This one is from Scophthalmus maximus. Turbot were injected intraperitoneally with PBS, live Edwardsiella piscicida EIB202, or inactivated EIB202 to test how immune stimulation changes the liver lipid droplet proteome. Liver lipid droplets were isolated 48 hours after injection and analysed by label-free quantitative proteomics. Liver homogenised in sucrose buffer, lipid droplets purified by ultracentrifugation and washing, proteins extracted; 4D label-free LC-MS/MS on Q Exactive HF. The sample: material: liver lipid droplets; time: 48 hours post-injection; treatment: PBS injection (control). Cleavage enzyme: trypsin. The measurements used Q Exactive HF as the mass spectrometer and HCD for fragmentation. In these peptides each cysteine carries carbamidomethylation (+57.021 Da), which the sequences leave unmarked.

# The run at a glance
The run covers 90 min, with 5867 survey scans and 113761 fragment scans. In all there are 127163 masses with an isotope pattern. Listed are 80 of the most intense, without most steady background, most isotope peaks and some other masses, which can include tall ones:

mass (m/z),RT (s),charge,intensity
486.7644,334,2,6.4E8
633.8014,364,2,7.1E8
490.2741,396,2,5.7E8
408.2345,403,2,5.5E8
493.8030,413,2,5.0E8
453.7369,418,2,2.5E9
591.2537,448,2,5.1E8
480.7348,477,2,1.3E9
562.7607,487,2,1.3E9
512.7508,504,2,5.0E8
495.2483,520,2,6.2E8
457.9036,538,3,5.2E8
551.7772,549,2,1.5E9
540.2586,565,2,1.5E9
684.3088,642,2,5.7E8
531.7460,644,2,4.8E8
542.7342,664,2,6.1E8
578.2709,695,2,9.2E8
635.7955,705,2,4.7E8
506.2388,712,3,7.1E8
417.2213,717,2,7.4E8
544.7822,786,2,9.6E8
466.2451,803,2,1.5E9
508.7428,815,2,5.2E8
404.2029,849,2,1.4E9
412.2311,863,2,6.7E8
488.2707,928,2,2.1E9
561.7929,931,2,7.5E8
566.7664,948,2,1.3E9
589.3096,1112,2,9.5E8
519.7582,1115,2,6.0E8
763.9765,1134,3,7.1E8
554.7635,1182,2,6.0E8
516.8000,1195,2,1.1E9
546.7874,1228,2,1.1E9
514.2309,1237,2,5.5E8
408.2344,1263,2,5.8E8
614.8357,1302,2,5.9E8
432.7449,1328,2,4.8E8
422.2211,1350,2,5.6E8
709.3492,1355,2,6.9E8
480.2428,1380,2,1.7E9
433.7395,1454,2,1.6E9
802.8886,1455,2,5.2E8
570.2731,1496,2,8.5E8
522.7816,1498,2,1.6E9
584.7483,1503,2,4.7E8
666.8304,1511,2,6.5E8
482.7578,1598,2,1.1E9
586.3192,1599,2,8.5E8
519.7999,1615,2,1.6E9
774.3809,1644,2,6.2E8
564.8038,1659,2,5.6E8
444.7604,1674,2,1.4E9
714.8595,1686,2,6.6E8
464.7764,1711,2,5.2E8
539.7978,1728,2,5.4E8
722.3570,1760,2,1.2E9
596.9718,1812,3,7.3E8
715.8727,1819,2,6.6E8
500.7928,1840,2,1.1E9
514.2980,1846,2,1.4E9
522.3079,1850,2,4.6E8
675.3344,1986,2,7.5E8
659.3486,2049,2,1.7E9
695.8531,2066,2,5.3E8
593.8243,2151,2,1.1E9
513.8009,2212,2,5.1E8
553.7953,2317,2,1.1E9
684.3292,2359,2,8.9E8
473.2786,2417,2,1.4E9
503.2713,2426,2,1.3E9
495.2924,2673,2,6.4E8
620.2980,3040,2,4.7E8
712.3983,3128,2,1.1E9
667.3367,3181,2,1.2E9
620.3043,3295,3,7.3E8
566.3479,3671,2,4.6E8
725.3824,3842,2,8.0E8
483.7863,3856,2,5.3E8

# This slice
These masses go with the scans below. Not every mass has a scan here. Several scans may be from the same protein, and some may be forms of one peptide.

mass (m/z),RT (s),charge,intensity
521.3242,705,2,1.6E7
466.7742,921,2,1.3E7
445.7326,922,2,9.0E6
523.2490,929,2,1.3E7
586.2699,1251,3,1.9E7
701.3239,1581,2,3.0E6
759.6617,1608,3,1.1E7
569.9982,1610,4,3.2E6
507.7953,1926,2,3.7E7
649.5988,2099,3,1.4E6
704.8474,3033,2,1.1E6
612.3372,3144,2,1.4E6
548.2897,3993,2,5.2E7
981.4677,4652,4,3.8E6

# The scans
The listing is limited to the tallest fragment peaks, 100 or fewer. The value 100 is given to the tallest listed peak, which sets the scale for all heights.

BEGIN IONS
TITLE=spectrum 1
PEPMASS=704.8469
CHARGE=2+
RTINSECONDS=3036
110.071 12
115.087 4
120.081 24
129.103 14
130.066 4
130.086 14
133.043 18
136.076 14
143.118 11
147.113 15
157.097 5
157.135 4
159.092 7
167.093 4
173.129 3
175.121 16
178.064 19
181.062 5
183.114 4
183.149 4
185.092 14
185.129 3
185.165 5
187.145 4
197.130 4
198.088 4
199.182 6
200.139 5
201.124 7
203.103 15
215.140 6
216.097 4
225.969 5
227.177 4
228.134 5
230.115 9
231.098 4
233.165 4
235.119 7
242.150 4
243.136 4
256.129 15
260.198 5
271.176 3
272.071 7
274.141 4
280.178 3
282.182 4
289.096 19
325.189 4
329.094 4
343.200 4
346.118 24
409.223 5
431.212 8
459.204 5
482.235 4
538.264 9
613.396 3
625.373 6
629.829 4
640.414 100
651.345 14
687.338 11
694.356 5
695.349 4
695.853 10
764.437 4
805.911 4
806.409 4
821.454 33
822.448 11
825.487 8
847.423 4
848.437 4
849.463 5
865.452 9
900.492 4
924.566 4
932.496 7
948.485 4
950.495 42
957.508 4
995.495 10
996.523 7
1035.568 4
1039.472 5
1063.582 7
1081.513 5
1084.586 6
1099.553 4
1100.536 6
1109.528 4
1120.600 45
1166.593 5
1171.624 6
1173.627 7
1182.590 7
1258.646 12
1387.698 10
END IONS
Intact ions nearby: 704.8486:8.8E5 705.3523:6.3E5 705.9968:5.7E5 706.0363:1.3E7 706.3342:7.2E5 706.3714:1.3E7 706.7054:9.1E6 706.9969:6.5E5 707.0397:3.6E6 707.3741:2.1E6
Suggested sequence: CQGIEGIIEAYR
How sure: 0.99
Source protein: Copine-3 (SMAX5B_002796, A0A2U9BE80)
Peaks accounted for:
ion	m/z
a1	133.043
imm Y	136.076
y1	175.121
b2-NH3	272.071
b2	289.096
b3-NH3	329.094
b3	346.118
y3	409.223
a4	431.212
b4	459.204
y4	538.264
y5	651.345
precursor-H2O++	695.853
y6	764.437
y7	821.454
y8-H2O	932.496
y8	950.495
y9	1063.582
y10	1120.600

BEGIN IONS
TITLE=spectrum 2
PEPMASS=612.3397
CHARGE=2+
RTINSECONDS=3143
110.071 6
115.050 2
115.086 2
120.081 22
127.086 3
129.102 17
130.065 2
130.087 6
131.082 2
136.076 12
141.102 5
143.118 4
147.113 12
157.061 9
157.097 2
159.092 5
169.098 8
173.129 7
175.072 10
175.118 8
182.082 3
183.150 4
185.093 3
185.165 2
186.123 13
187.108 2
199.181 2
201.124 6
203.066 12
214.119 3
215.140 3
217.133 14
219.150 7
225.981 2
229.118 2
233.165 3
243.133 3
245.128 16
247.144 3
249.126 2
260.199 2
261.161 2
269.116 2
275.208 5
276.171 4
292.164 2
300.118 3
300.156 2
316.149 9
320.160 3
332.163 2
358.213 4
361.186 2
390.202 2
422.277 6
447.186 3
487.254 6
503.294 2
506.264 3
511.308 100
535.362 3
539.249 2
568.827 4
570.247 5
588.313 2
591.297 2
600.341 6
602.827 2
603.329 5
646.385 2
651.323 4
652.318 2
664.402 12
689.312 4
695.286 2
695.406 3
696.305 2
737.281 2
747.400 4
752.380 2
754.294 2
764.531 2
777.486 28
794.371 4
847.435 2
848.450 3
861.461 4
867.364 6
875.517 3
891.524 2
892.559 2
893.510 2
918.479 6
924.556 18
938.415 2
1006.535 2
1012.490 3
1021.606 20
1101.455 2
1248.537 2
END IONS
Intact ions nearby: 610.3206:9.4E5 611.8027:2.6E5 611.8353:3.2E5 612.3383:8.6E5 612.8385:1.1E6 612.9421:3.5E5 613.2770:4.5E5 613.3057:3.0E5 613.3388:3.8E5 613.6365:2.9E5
Suggested sequence: SDPFLEIFKK
How sure: 0.99
Source protein: Copine-3 (SMAX5B_002796, A0A2U9BE80)
Peaks accounted for:
ion	m/z
imm F	120.081
y1-H2O	129.102
y1-NH3	130.087
y1	147.113
a2	175.072
b2	203.066
int. LE-CO	215.140
int. PF-CO	217.133
int. FL-CO	233.165
int. LE	243.133
int. PF	245.128
int. FL	261.161
y2	275.208
int. FK	276.171
b3	300.118
int. PFL	358.213
int. FLE	390.202
y3	422.277
b4	447.186
int. PFLE	487.254
y8++	511.308
y4	535.362
y9++	568.827
int. PFLEI	600.341
precursor-H2O++	603.329
y5-H2O	646.385
y5	664.402
b6	689.312
y6	777.486
y7	924.556
y8	1021.606

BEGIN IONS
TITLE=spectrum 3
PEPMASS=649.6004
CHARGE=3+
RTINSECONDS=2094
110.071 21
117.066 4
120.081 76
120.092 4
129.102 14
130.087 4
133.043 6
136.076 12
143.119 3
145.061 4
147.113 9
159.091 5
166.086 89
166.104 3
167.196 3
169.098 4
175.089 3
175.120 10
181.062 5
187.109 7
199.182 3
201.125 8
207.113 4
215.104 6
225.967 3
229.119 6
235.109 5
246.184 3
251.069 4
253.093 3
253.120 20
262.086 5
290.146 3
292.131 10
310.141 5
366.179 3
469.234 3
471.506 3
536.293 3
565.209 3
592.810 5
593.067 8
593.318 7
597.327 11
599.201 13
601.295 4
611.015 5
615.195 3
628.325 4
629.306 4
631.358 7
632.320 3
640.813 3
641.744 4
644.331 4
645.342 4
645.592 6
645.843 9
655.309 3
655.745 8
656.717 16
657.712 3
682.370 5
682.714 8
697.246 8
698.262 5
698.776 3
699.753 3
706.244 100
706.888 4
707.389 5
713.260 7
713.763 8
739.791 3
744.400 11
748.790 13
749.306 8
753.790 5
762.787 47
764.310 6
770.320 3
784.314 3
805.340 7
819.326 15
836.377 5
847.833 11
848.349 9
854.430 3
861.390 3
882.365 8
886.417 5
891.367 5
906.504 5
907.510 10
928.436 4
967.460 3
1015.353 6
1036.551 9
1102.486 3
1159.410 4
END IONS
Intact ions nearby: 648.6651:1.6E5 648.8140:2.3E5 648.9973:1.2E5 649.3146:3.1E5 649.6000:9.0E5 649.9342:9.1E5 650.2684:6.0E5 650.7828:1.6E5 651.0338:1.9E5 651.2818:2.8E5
Suggested sequence: VDCSDHDADGSHDLIGSF
How sure: 0.90
Source protein: Copine-3 (SMAX5B_002796, A0A2U9BE80)
Peaks accounted for:
ion	m/z
imm H	110.071
int. GS-CO	117.066
imm F	120.081
imm C(cam)	133.043
int. GS	145.061
y1	166.086
a2	187.109
int. DL-CO	201.125
b2	215.104
int. DL	229.119
y2-H2O	235.109
int. DH	253.093
y2	253.120
y3-H2O	292.131
y3	310.141
int. HDL	366.179
b13-H2O++	697.246
b13++	706.244
b14-H2O++	753.790
b14++	762.787
b15++	819.326
b16++	847.833
b17-H2O++	882.365
b17++	891.367
b9	1015.353
b11	1159.410

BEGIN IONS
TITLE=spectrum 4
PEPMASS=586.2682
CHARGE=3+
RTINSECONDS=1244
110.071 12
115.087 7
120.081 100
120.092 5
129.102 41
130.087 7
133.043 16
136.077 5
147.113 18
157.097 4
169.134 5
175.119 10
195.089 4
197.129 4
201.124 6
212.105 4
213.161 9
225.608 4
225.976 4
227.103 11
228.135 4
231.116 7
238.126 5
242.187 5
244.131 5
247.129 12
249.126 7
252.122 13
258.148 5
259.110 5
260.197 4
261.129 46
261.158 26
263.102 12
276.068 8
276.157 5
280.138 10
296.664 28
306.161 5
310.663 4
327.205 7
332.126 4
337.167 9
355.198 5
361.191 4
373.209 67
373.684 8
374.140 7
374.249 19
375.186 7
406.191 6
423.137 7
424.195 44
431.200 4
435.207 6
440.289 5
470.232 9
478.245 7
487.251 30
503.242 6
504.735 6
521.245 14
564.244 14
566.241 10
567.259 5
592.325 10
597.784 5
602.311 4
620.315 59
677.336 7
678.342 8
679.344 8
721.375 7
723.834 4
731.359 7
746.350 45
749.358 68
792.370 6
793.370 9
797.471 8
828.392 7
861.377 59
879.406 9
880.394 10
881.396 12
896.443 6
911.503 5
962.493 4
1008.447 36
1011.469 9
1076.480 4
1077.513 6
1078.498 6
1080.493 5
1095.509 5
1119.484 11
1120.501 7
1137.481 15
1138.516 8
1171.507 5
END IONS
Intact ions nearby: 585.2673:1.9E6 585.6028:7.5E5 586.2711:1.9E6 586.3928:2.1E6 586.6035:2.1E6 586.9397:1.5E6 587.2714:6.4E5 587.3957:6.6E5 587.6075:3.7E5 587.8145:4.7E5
Suggested sequence: AAHGSPVEFDCVNPEK
How sure: 0.99
Source protein: Copine-3 (SMAX5B_002796, A0A2U9BE80)
Peaks accounted for:
ion	m/z
imm H	110.071
a2	115.087
imm F	120.081
y1-H2O	129.102
y1-NH3	130.087
imm C(cam)	133.043
y1	147.113
int. PV-CO	169.134
int. HG	195.089
int. PV	197.129
int. NP	212.105
int. PE	227.103
y4++	244.131
b6-H2O++	252.122
y2-H2O	258.148
b6++	261.129
int. FD	263.102
int. DC	276.068
y2	276.157
b3	280.138
b7++	310.663
b4	337.167
y3-H2O	355.198
y3	373.209
y6++	373.684
b8++	375.186
b5-H2O	406.191
int. FDC	423.137
b5	424.195
y7++	431.200
y4-NH3	470.232
y4	487.251
b6-H2O	503.242
y8++	504.735
b6	521.245
a7	592.325
b7-H2O	602.311
b7	620.315
b8-H2O	731.359
y6	746.350
b8	749.358
y7	861.377
b9	896.443
y8	1008.447
b10	1011.469
y9-H2O	1119.484
y9	1137.481

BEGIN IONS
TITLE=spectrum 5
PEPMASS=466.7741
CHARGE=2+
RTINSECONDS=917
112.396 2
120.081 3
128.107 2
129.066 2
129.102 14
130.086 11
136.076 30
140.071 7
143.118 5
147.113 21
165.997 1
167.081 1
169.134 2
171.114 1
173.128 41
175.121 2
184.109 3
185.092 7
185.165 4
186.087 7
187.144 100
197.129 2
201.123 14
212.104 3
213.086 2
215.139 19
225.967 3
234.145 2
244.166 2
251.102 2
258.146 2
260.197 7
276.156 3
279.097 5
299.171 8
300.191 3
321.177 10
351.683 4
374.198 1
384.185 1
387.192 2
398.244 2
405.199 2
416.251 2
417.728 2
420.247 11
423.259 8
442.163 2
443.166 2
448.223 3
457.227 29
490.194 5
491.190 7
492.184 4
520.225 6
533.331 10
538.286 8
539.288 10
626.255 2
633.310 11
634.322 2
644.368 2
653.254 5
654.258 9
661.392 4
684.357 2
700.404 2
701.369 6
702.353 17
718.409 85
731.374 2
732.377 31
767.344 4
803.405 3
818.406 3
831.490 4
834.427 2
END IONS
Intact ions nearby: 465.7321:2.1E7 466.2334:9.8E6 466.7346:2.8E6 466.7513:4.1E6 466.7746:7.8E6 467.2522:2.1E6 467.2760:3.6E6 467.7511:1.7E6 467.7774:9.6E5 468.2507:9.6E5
Suggested sequence: TLGQIVSSK
How sure: 0.99
Source protein: Copine-3 (SMAX5B_002796, A0A2U9BE80)
Peaks accounted for:
ion	m/z
y1-H2O	129.102
y1-NH3	130.086
int. LG-CO	143.118
y1	147.113
int. LG	171.114
int. GQ	186.087
a2	187.144
b2-H2O	197.129
b2	215.139
y2	234.145
a3	244.166
int. LGQ	299.171
int. IVS	300.191
y3	321.177
y8++	416.251
y4	420.247
y5	533.331
y6-NH3	644.368
y6	661.392
y7-H2O	700.404
y7	718.409
y8	831.490

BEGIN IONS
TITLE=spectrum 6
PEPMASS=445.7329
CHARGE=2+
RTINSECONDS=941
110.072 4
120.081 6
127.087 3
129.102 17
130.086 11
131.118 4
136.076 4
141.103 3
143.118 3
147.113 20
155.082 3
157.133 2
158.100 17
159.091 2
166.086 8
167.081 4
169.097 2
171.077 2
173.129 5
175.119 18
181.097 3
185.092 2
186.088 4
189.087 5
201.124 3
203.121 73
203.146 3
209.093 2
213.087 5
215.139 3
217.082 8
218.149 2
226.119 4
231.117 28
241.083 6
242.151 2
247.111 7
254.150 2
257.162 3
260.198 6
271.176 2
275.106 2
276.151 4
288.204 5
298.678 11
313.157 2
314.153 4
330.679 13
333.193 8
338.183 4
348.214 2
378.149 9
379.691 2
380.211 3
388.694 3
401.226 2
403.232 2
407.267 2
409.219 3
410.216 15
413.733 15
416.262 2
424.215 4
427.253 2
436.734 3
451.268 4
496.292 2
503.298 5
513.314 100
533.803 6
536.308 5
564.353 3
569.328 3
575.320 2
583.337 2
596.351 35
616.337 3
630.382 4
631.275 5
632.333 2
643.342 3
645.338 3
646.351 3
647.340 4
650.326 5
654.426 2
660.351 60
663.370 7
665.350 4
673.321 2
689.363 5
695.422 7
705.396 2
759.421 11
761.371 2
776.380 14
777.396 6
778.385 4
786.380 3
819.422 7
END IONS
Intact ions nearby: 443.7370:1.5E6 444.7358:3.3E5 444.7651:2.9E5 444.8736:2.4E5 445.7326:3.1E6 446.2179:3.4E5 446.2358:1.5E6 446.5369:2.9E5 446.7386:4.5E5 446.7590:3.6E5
Suggested sequence: MVM(ox)PQLR
How sure: 0.99
Source protein: Copine-3 (SMAX5B_002796, A0A2U9BE80)
Peaks accounted for:
ion	m/z
y1	175.119
a2	203.121
int. PQ	226.119
b2	231.117
int. QL	242.151
int. VM(ox)	247.111
y4++	257.162
y2-NH3	271.176
y2	288.204
y5-CH4SO++	298.678
b3-CH4SO	314.153
y5++	330.679
y6-CH4SO++	348.214
b3	378.149
y6++	380.211
precursor-CH4SO++	413.733
y3	416.262
y4-NH3	496.292
y4	513.314
y5-CH4SO	596.351
y5	660.351
y6-CH4SO	695.422
y6	759.421

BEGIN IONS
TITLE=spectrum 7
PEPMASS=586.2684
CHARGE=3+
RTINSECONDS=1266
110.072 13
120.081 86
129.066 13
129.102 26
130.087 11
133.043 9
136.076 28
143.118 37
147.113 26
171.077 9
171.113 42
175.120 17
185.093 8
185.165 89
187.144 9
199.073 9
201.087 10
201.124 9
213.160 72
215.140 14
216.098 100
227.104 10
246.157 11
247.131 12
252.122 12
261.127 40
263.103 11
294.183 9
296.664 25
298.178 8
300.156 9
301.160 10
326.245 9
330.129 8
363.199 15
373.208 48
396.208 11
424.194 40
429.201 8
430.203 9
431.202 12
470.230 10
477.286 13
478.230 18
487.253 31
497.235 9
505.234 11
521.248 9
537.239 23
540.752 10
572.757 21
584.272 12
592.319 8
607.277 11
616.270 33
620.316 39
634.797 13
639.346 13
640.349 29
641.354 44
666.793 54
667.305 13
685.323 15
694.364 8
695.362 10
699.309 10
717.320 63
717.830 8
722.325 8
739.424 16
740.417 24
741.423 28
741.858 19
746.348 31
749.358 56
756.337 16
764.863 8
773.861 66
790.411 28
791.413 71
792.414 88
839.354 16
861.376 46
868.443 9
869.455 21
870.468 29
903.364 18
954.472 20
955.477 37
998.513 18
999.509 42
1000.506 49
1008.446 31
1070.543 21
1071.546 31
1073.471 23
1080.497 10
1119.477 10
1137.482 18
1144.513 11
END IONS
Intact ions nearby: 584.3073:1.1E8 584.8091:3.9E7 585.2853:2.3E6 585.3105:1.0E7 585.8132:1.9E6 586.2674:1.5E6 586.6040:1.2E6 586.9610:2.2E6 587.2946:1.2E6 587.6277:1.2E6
The same precursor as scan 4 and at about the same time. Shared peaks include that scan's b8, y1, y3, y4, y6, y7, y8 and y9.
Suggested sequence: AAHGSPVEFDCVNPEK
How sure: 0.99
Source protein: Copine-3 (SMAX5B_002796, A0A2U9BE80)
Peaks accounted for:
ion	m/z
imm H	110.072
imm F	120.081
y1-H2O	129.102
y1-NH3	130.087
imm C(cam)	133.043
y1	147.113
b6-H2O++	252.122
b6++	261.127
y3	373.208
b5	424.194
y4-NH3	470.230
y4	487.253
b6	521.248
a7	592.319
b7	620.316
y11++	667.305
y6	746.348
b8	749.358
y7	861.376
y8	1008.446
y9-H2O	1119.477
y9	1137.482

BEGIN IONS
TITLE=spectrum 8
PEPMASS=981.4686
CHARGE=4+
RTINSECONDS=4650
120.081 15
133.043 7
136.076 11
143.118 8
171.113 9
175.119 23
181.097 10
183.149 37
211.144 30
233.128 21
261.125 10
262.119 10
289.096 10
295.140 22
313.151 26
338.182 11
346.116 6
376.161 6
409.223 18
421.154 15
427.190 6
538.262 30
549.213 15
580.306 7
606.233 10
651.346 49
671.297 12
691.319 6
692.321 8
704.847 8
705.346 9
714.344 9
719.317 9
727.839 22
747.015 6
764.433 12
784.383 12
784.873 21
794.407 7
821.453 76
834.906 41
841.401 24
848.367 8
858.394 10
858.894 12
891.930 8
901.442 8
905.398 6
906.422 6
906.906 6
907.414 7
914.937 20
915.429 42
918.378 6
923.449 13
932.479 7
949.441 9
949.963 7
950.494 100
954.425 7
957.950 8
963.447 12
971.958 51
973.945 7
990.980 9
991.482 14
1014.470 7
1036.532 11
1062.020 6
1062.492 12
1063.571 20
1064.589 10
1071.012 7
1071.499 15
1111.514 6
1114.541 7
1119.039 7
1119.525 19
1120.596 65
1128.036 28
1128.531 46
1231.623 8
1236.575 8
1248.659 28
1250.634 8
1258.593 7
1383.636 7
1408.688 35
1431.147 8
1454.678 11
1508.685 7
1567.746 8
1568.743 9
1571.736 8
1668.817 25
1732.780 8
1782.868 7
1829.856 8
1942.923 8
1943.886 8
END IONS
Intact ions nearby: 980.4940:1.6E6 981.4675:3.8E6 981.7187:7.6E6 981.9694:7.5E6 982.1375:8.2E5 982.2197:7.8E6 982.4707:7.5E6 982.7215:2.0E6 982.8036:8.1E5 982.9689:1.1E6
Against scan 1, this peptide measures about 2514.17 Da heavier. The peaks in common include scan 1's y3, y4, y5, y6, y7, y8, y9 and y10.
Suggested sequence: LPPDYQAANHEFALNFNPTNPYCQGIEGIIEAYR
How sure: 0.99
Source protein: Copine-3 (SMAX5B_002796, A0A2U9BE80)
Peaks accounted for:
ion	m/z
imm F	120.081
imm C(cam)	133.043
imm Y	136.076
int. GI-CO	143.118
int. GI	171.113
y1	175.119
a2	183.149
b2	211.144
y4-NH3++	261.125
int. NF	262.119
int. CQ	289.096
int. NPT-H2O	295.140
int. NPT	313.151
y2	338.182
int. CQG	346.116
int. NFN	376.161
y3	409.223
int. PYC	421.154
y4	538.262
int. PYCQ	549.213
int. PYCQG	606.233
y5	651.346
b12++	692.321
y12++	704.847
y12++ isotope	705.346
b6	714.344
int. PYCQGI	719.317
b13++	727.839
y6	764.433
b14++	784.383
y7	821.453
y14++	834.906
b15++	841.401
y15++	891.930
b16-NH3++	906.422
b16++	914.937
y8-H2O	932.479
y8	950.494
b17-NH3++	963.447
b17++	971.958
y17++	990.980
y17++ isotope	991.482
b19-NH3++	1062.492
y9	1063.571
b19++	1071.012
b20-NH3++	1119.525
y10	1120.596
b20++	1128.036
b20++ isotope	1128.531
y11-NH3	1231.623
b11	1236.575
y11	1248.659
b12	1383.636
y12	1408.688
b13	1454.678
b14	1567.746
b14 isotope	1568.743
y13	1571.736
y14	1668.817
y15	1782.868
b17	1942.923

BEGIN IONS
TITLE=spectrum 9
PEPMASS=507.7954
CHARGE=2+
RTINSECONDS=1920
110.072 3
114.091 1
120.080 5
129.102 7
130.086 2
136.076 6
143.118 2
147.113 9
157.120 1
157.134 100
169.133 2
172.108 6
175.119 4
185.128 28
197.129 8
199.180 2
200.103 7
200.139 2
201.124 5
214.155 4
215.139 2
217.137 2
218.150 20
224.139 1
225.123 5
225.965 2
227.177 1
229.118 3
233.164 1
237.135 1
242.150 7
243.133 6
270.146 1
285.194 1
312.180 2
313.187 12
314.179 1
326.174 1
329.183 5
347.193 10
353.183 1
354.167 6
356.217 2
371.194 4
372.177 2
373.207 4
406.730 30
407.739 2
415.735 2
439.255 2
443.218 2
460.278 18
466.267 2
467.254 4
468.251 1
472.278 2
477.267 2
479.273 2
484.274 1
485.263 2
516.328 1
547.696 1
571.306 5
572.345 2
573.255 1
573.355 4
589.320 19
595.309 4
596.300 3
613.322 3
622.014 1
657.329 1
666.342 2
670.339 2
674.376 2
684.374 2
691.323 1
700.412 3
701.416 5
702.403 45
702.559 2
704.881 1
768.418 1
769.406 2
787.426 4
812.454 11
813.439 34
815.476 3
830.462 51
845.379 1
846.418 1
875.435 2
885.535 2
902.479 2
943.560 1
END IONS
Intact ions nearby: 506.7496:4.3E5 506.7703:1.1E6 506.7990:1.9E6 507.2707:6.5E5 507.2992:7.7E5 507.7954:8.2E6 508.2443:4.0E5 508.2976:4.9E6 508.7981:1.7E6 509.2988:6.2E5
Suggested sequence: AIQLELEAK
How sure: 0.99
Source protein: Copine-3 (SMAX5B_002796, A0A2U9BE80)
Peaks accounted for:
ion	m/z
y1-H2O	129.102
y1-NH3	130.086
y1	147.113
a2	157.134
b2	185.128
y2-H2O	200.139
y2-NH3	201.124
int. IQ-CO	214.155
int. LE-CO	215.139
y2	218.150
int. LE-H2O	225.123
int. IQ	242.150
int. LE	243.133
a3	285.194
b3	313.187
y3-H2O	329.183
y3	347.193
int. QLE-H2O	353.183
int. ELE-H2O	354.167
int. LEL	356.217
int. QLE	371.194
int. ELE	372.177
y7-H2O++	406.730
y7++	415.735
y4	460.278
y8++	472.278
int. IQLE	484.274
int. LELE	485.263
y5-H2O	571.306
y5	589.320
y6	702.403
y7-H2O	812.454
y7-NH3	813.439
y7	830.462

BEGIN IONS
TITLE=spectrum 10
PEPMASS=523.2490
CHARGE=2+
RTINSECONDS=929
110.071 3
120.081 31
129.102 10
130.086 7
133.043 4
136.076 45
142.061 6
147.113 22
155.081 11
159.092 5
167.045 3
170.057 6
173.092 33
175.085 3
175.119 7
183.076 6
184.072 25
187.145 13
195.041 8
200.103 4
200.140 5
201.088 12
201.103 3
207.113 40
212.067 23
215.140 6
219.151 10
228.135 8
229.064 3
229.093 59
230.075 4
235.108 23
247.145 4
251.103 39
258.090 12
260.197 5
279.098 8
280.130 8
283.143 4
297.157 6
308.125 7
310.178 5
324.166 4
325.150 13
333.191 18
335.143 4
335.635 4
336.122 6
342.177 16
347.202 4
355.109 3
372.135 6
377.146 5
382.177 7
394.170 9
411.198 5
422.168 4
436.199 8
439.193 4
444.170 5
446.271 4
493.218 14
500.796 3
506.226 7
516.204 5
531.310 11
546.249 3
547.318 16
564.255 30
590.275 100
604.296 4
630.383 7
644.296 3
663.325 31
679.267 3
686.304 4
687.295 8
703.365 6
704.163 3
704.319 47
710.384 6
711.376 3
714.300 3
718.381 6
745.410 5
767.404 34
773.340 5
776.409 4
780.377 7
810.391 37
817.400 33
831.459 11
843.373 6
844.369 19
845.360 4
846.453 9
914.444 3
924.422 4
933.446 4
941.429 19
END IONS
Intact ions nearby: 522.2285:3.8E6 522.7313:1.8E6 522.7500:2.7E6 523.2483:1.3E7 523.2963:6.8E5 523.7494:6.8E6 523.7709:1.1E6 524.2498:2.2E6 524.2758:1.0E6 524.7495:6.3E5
Suggested sequence: NNLNPCWK
How sure: 0.99
Source protein: Copine-3 (SMAX5B_002796, A0A2U9BE80)
Peaks accounted for:
ion	m/z
y1-H2O	129.102
y1-NH3	130.086
imm C(cam)	133.043
y1	147.113
imm W	159.092
b2-NH3	212.067
b2	229.093
b3-H2O	324.166
b3-NH3	325.150
y2	333.191
b3	342.177
int. NPC	372.135
b4-NH3	439.193
int. PCW	444.170
y3	493.218
y4	590.275
y5-NH3	687.295
y5	704.319
y6	817.400
Likely interfering peptide: DYGYTVTAR (2+), giving y1 175.119, b2 279.098, b3 336.122, y3 347.202, y4 446.271, y5 547.318, y6 710.384, y7 767.404

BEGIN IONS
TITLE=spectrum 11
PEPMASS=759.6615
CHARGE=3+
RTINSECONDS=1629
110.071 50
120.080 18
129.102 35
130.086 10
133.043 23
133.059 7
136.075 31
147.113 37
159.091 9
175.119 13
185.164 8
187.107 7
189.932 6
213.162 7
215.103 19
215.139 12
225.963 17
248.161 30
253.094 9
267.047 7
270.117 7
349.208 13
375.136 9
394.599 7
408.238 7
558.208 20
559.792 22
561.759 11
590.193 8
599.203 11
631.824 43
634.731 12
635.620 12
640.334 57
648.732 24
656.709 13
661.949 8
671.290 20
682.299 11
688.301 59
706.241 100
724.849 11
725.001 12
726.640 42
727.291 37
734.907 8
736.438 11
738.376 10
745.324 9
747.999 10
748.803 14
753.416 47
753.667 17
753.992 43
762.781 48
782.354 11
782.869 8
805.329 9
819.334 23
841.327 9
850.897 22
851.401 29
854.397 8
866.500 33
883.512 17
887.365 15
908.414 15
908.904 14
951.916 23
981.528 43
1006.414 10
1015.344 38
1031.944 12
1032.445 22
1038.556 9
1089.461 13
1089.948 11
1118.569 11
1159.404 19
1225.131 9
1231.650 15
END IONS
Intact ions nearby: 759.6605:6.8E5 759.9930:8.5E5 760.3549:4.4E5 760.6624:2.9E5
Compared with scan 3, this peptide measures about 330.18 Da heavier. The peaks in common include scan 3's b2, b9, b11, b13++, b14++ and b15++. Moved by the same mass: that scan's y3 to 640.334 (y6 here).
Suggested sequence: VDCSDHDADGSHDLIGSFTTK
How sure: 0.99
Source protein: Copine-3 (SMAX5B_002796, A0A2U9BE80)
Peaks accounted for:
ion	m/z
imm H	110.071
imm F	120.080
y1-H2O	129.102
y1-NH3	130.086
imm C(cam)	133.043
y1	147.113
a2	187.107
b2	215.103
y2	248.161
int. DH	253.094
y3	349.208
b3	375.136
y10++	559.792
y12++	631.824
y6	640.334
b12++	648.732
y19+++	688.301
b13++	706.241
y14++	724.849
y20+++	726.640
y7	753.416
precursor-H2O+++	753.667
precursor-NH3+++	753.992
b14++	762.781
b15++	819.334
y16++	850.897
y16++ isotope	851.401
y8	866.500
y17++	908.414
y18++	951.916
y9	981.528
b19-H2O++	1006.414
b9	1015.344
y19++	1031.944
y19++ isotope	1032.445
y20++	1089.461
y10	1118.569
b11	1159.404

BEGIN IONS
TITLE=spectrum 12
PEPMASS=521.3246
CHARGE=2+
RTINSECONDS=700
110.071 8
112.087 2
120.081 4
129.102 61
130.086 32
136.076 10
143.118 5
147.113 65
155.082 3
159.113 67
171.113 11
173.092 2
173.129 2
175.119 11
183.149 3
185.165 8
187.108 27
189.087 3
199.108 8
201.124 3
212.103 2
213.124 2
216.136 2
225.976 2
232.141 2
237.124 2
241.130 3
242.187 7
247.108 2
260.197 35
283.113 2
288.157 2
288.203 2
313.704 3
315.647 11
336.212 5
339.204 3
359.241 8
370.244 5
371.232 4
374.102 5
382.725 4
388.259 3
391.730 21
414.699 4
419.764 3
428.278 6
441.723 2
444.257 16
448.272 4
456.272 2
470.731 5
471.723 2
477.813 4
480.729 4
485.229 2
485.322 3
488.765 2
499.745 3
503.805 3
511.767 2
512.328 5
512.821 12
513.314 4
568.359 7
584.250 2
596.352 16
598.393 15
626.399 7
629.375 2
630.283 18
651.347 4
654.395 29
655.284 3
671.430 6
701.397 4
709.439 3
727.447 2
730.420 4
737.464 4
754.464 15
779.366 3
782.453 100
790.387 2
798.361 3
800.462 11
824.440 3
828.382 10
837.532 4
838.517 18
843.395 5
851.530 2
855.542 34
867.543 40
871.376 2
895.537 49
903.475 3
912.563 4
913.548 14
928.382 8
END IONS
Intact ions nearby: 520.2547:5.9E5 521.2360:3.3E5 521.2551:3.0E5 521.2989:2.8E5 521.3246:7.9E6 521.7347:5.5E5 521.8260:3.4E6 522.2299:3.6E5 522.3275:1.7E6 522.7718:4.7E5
Suggested sequence: SVTRPLQLK
How sure: 0.95
Source protein: Copine-3 (SMAX5B_002796, A0A2U9BE80)
Peaks accounted for:
ion	m/z
imm R-NH3	112.087
y1-H2O	129.102
y1-NH3	130.086
y1	147.113
a2	159.113
int. VT-CO	173.129
b2	187.108
int. VT	201.124
y2-H2O	242.187
y2	260.197
b3	288.157
int. PLQ	339.204
y3-H2O	370.244
y3-NH3	371.232
b7-H2O++	382.725
y3	388.259
b7++	391.730
y7-NH3++	419.764
y7++	428.278
b4	444.257
b8++	448.272
y8++	477.813
y5	598.393
a6	626.399
b6	654.395
y6-NH3	737.464
b7	782.453
y7-H2O	837.532
y7-NH3	838.517
y7	855.542
a8	867.543
b8	895.537

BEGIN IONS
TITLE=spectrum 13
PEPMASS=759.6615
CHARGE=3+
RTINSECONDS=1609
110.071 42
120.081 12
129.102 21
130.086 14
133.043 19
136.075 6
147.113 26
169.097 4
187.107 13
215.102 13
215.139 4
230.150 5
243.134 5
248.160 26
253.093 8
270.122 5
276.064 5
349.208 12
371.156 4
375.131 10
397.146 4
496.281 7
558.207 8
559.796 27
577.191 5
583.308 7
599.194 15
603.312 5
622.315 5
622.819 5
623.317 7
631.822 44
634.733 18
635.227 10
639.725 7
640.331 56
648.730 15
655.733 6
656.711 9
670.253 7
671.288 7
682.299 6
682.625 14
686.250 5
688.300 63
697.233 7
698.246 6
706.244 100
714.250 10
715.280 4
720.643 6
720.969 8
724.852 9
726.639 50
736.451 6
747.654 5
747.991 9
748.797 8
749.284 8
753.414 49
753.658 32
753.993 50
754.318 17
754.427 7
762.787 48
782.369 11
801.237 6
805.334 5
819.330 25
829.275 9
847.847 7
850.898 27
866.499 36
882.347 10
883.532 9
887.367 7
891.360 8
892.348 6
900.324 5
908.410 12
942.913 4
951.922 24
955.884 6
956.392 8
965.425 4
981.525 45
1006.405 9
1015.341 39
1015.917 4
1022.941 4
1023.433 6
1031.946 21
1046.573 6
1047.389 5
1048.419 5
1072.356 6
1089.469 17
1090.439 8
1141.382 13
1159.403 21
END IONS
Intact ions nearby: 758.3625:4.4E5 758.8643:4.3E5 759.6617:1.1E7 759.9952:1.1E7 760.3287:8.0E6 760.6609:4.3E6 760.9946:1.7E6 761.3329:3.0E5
The same precursor as scan 11 and at about the same time. The peaks in common include that scan's y12++, y14++, y16++, y17++, y18++, y19++, y19+++ and y20+++.
Suggested sequence: VDCSDHDADGSHDLIGSFTTK
How sure: 0.99
Source protein: Copine-3 (SMAX5B_002796, A0A2U9BE80)
Peaks accounted for:
ion	m/z
imm H	110.071
imm F	120.081
y1-H2O	129.102
y1-NH3	130.086
imm C(cam)	133.043
y1	147.113
a2	187.107
b2	215.102
y2-H2O	230.150
y2	248.160
int. DH	253.093
int. DC	276.064
y3	349.208
b3	375.131
int. DGSH	397.146
y4	496.281
y10++	559.796
b5	577.191
y5	583.308
y11++	603.312
y6-H2O	622.315
y12-H2O++	622.819
y12-H2O++ isotope	623.317
y12++	631.822
b12-H2O++	639.725
y6	640.331
b12++	648.730
y19+++	688.300
b13-H2O++	697.233
b13++	706.244
b6	714.250
y14++	724.852
y20+++	726.639
y7	753.414
precursor-H2O+++	753.658
precursor-NH3+++	753.993
b14++	762.787
y15++	782.369
b15++	819.330
b7	829.275
b16++	847.847
y16++	850.898
y8	866.499
b17-H2O++	882.347
b17++	891.360
b8	900.324
y17++	908.410
y18-H2O++	942.913
y18++	951.922
b18-H2O++	955.884
b18-H2O++ isotope	956.392
y9	981.525
b19-H2O++	1006.405
b9	1015.341
y19-H2O++	1022.941
y19-NH3++	1023.433
y19++	1031.946
b10	1072.356
b11-H2O	1141.382
b11	1159.403

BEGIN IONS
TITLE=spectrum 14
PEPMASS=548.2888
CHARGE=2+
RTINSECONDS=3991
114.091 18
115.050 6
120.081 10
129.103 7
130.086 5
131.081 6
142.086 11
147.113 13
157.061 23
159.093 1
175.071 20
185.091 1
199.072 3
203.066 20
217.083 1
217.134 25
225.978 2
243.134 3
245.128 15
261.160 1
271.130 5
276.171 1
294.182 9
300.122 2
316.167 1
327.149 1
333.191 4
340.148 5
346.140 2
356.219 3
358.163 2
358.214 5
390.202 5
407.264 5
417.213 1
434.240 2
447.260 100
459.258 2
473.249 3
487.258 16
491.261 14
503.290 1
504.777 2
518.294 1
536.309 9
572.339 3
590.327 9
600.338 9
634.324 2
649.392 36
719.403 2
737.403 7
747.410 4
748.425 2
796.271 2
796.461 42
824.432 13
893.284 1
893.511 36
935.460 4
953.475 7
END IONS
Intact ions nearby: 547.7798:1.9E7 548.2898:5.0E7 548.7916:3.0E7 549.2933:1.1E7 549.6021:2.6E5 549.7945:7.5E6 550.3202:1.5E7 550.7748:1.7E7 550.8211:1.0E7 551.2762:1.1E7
Compared with scan 2, this peptide measures about 128.10 Da lighter. Recurring here: that scan's b2, b3 and y1. Shifted by that mass: scan 2's y3 to 294.182 (y2 here), y4 to 407.264 (y3 here), y5 to 536.309 (y4 here), y6 to 649.392 (y5 here), y7 to 796.461 (y6 here).
Suggested sequence: SDPFLEIFK
How sure: 0.99
Source protein: Copine-3 (SMAX5B_002796, A0A2U9BE80)
Peaks accounted for:
ion	m/z
imm F	120.081
y1-H2O	129.103
y1-NH3	130.086
y1	147.113
a2	175.071
b2	203.066
int. PF-CO	217.134
int. LE	243.134
int. PF	245.128
int. FL	261.160
y2-H2O	276.171
y2	294.182
b3	300.122
int. LEI	356.219
int. PFL	358.214
int. FLE	390.202
y3	407.264
y7++	447.260
int. PFLE	487.258
int. FLEI	503.290
y8++	504.777
y4-H2O	518.294
y4	536.309
int. PFLEI	600.338
y5	649.392
int. PFLEIF	747.410
y6	796.461
y7	893.511

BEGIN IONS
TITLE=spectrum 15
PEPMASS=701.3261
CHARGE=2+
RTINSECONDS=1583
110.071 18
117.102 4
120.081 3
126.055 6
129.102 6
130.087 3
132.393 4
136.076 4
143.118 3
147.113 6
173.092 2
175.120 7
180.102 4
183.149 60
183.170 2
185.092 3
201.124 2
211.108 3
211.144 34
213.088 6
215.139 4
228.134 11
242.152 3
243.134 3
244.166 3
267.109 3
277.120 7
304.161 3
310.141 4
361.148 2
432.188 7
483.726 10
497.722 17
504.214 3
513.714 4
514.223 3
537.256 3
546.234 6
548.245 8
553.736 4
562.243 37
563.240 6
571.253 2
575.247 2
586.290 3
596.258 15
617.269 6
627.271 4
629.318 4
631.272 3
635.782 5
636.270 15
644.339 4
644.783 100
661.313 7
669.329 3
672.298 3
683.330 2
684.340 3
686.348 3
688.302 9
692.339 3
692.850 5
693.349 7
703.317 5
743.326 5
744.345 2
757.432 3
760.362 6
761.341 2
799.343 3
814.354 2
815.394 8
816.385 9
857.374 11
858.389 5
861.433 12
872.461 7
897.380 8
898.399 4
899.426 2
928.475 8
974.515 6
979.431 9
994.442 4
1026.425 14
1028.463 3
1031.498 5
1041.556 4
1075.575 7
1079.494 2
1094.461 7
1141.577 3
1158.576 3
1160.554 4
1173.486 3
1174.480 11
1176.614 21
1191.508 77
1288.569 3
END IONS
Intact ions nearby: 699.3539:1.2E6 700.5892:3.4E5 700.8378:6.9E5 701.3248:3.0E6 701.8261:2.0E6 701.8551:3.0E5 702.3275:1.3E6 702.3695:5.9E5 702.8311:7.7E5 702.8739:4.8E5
Suggested sequence: LPPDYQAANHEF
How sure: 0.99
Source protein: Copine-3 (SMAX5B_002796, A0A2U9BE80)
Peaks accounted for:
ion	m/z
imm H	110.071
imm F	120.081
imm Y	136.076
a2	183.149
int. PD-CO	185.092
b2	211.144
int. PD	213.088
int. HE	267.109
y2-H2O	277.120
int. PPD	310.141
y3	432.188
y4	546.234
int. PDYQA	575.247
b5	586.290
y10++	596.258
y5	617.269
y11-H2O++	635.782
y11-NH3++	636.270
y11++	644.783
int. PPDYQA	672.298
y6	688.302
y7-NH3	799.343
y8	979.431
y9	1094.461
y10-H2O	1173.486
y10-NH3	1174.480
y10	1191.508
y11	1288.569

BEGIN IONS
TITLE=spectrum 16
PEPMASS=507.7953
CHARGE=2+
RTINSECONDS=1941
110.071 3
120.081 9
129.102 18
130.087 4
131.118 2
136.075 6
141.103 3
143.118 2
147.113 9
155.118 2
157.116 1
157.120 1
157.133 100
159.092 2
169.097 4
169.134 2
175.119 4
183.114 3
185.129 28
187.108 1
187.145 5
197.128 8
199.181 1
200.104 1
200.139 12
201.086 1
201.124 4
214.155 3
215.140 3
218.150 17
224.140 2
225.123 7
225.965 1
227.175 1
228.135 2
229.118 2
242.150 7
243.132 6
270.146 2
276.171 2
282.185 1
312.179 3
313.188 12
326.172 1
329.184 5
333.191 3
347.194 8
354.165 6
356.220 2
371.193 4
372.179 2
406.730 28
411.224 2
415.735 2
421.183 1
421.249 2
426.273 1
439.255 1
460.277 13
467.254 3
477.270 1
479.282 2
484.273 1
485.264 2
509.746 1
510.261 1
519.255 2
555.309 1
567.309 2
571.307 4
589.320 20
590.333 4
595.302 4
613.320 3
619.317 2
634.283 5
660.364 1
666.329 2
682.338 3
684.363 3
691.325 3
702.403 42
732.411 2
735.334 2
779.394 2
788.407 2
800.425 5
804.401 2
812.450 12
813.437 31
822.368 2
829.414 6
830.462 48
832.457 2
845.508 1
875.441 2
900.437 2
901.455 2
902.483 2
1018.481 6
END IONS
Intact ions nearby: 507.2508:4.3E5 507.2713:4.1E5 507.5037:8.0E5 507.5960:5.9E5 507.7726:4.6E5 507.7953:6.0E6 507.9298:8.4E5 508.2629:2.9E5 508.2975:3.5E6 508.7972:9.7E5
The same precursor as scan 9 and at about the same time. Recurring here: that scan's y1, y2, y3, y4, y5, y6, y7 and y7++.
Suggested sequence: AIQLELEAK
How sure: 0.99
Source protein: Copine-3 (SMAX5B_002796, A0A2U9BE80)
Peaks accounted for:
ion	m/z
y1-H2O	129.102
y1-NH3	130.087
y1	147.113
a2	157.133
b2	185.129
y2-H2O	200.139
int. EA	201.086
y2-NH3	201.124
int. IQ-CO	214.155
int. LE-CO	215.140
y2	218.150
int. LE-H2O	225.123
int. IQ	242.150
int. LE	243.132
b3	313.188
y3-H2O	329.184
y3	347.194
int. ELE-H2O	354.165
int. LEL	356.220
int. QLE	371.193
int. ELE	372.179
y7-H2O++	406.730
y7++	415.735
b4	426.273
y4	460.277
int. IQLE	484.273
int. LELE	485.264
b5	555.309
y5-H2O	571.307
y5	589.320
y6	702.403
y7-H2O	812.450
y7-NH3	813.437
y7	830.462

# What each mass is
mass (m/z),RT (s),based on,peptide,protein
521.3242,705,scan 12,SVTRPLQLK,Copine-3 (A0A2U9BE80)
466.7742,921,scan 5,TLGQIVSSK,Copine-3 (A0A2U9BE80)
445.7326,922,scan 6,MVM(ox)PQLR,Copine-3 (A0A2U9BE80)
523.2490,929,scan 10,NNLNPCWK,Copine-3 (A0A2U9BE80)
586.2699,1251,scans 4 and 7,AAHGSPVEFDCVNPEK,Copine-3 (A0A2U9BE80)
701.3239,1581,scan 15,LPPDYQAANHEF,Copine-3 (A0A2U9BE80)
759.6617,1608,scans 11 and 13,VDCSDHDADGSHDLIGSFTTK,Copine-3 (A0A2U9BE80)
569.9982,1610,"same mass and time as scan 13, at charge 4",VDCSDHDADGSHDLIGSFTTK,Copine-3 (A0A2U9BE80)
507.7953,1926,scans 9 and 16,AIQLELEAK,Copine-3 (A0A2U9BE80)
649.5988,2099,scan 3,VDCSDHDADGSHDLIGSF,Copine-3 (A0A2U9BE80)
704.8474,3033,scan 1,CQGIEGIIEAYR,Copine-3 (A0A2U9BE80)
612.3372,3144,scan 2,SDPFLEIFKK,Copine-3 (A0A2U9BE80)
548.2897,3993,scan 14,SDPFLEIFK,Copine-3 (A0A2U9BE80)
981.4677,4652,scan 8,LPPDYQAANHEFALNFNPTNPYCQGIEGIIEAYR,Copine-3 (A0A2U9BE80)

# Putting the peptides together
- Scans 1, 2, 3, 4, 5, 6, 7, 8, 9, 10, 11, 12, 13, 14, 15 and 16: 13 peptides of Copine-3 (SMAX5B_002796, A0A2U9BE80). These scans cover residues 100-117, 139-147, 158-167, 184-191, 211-231, 238-253 and 350-390 of its 542 residues.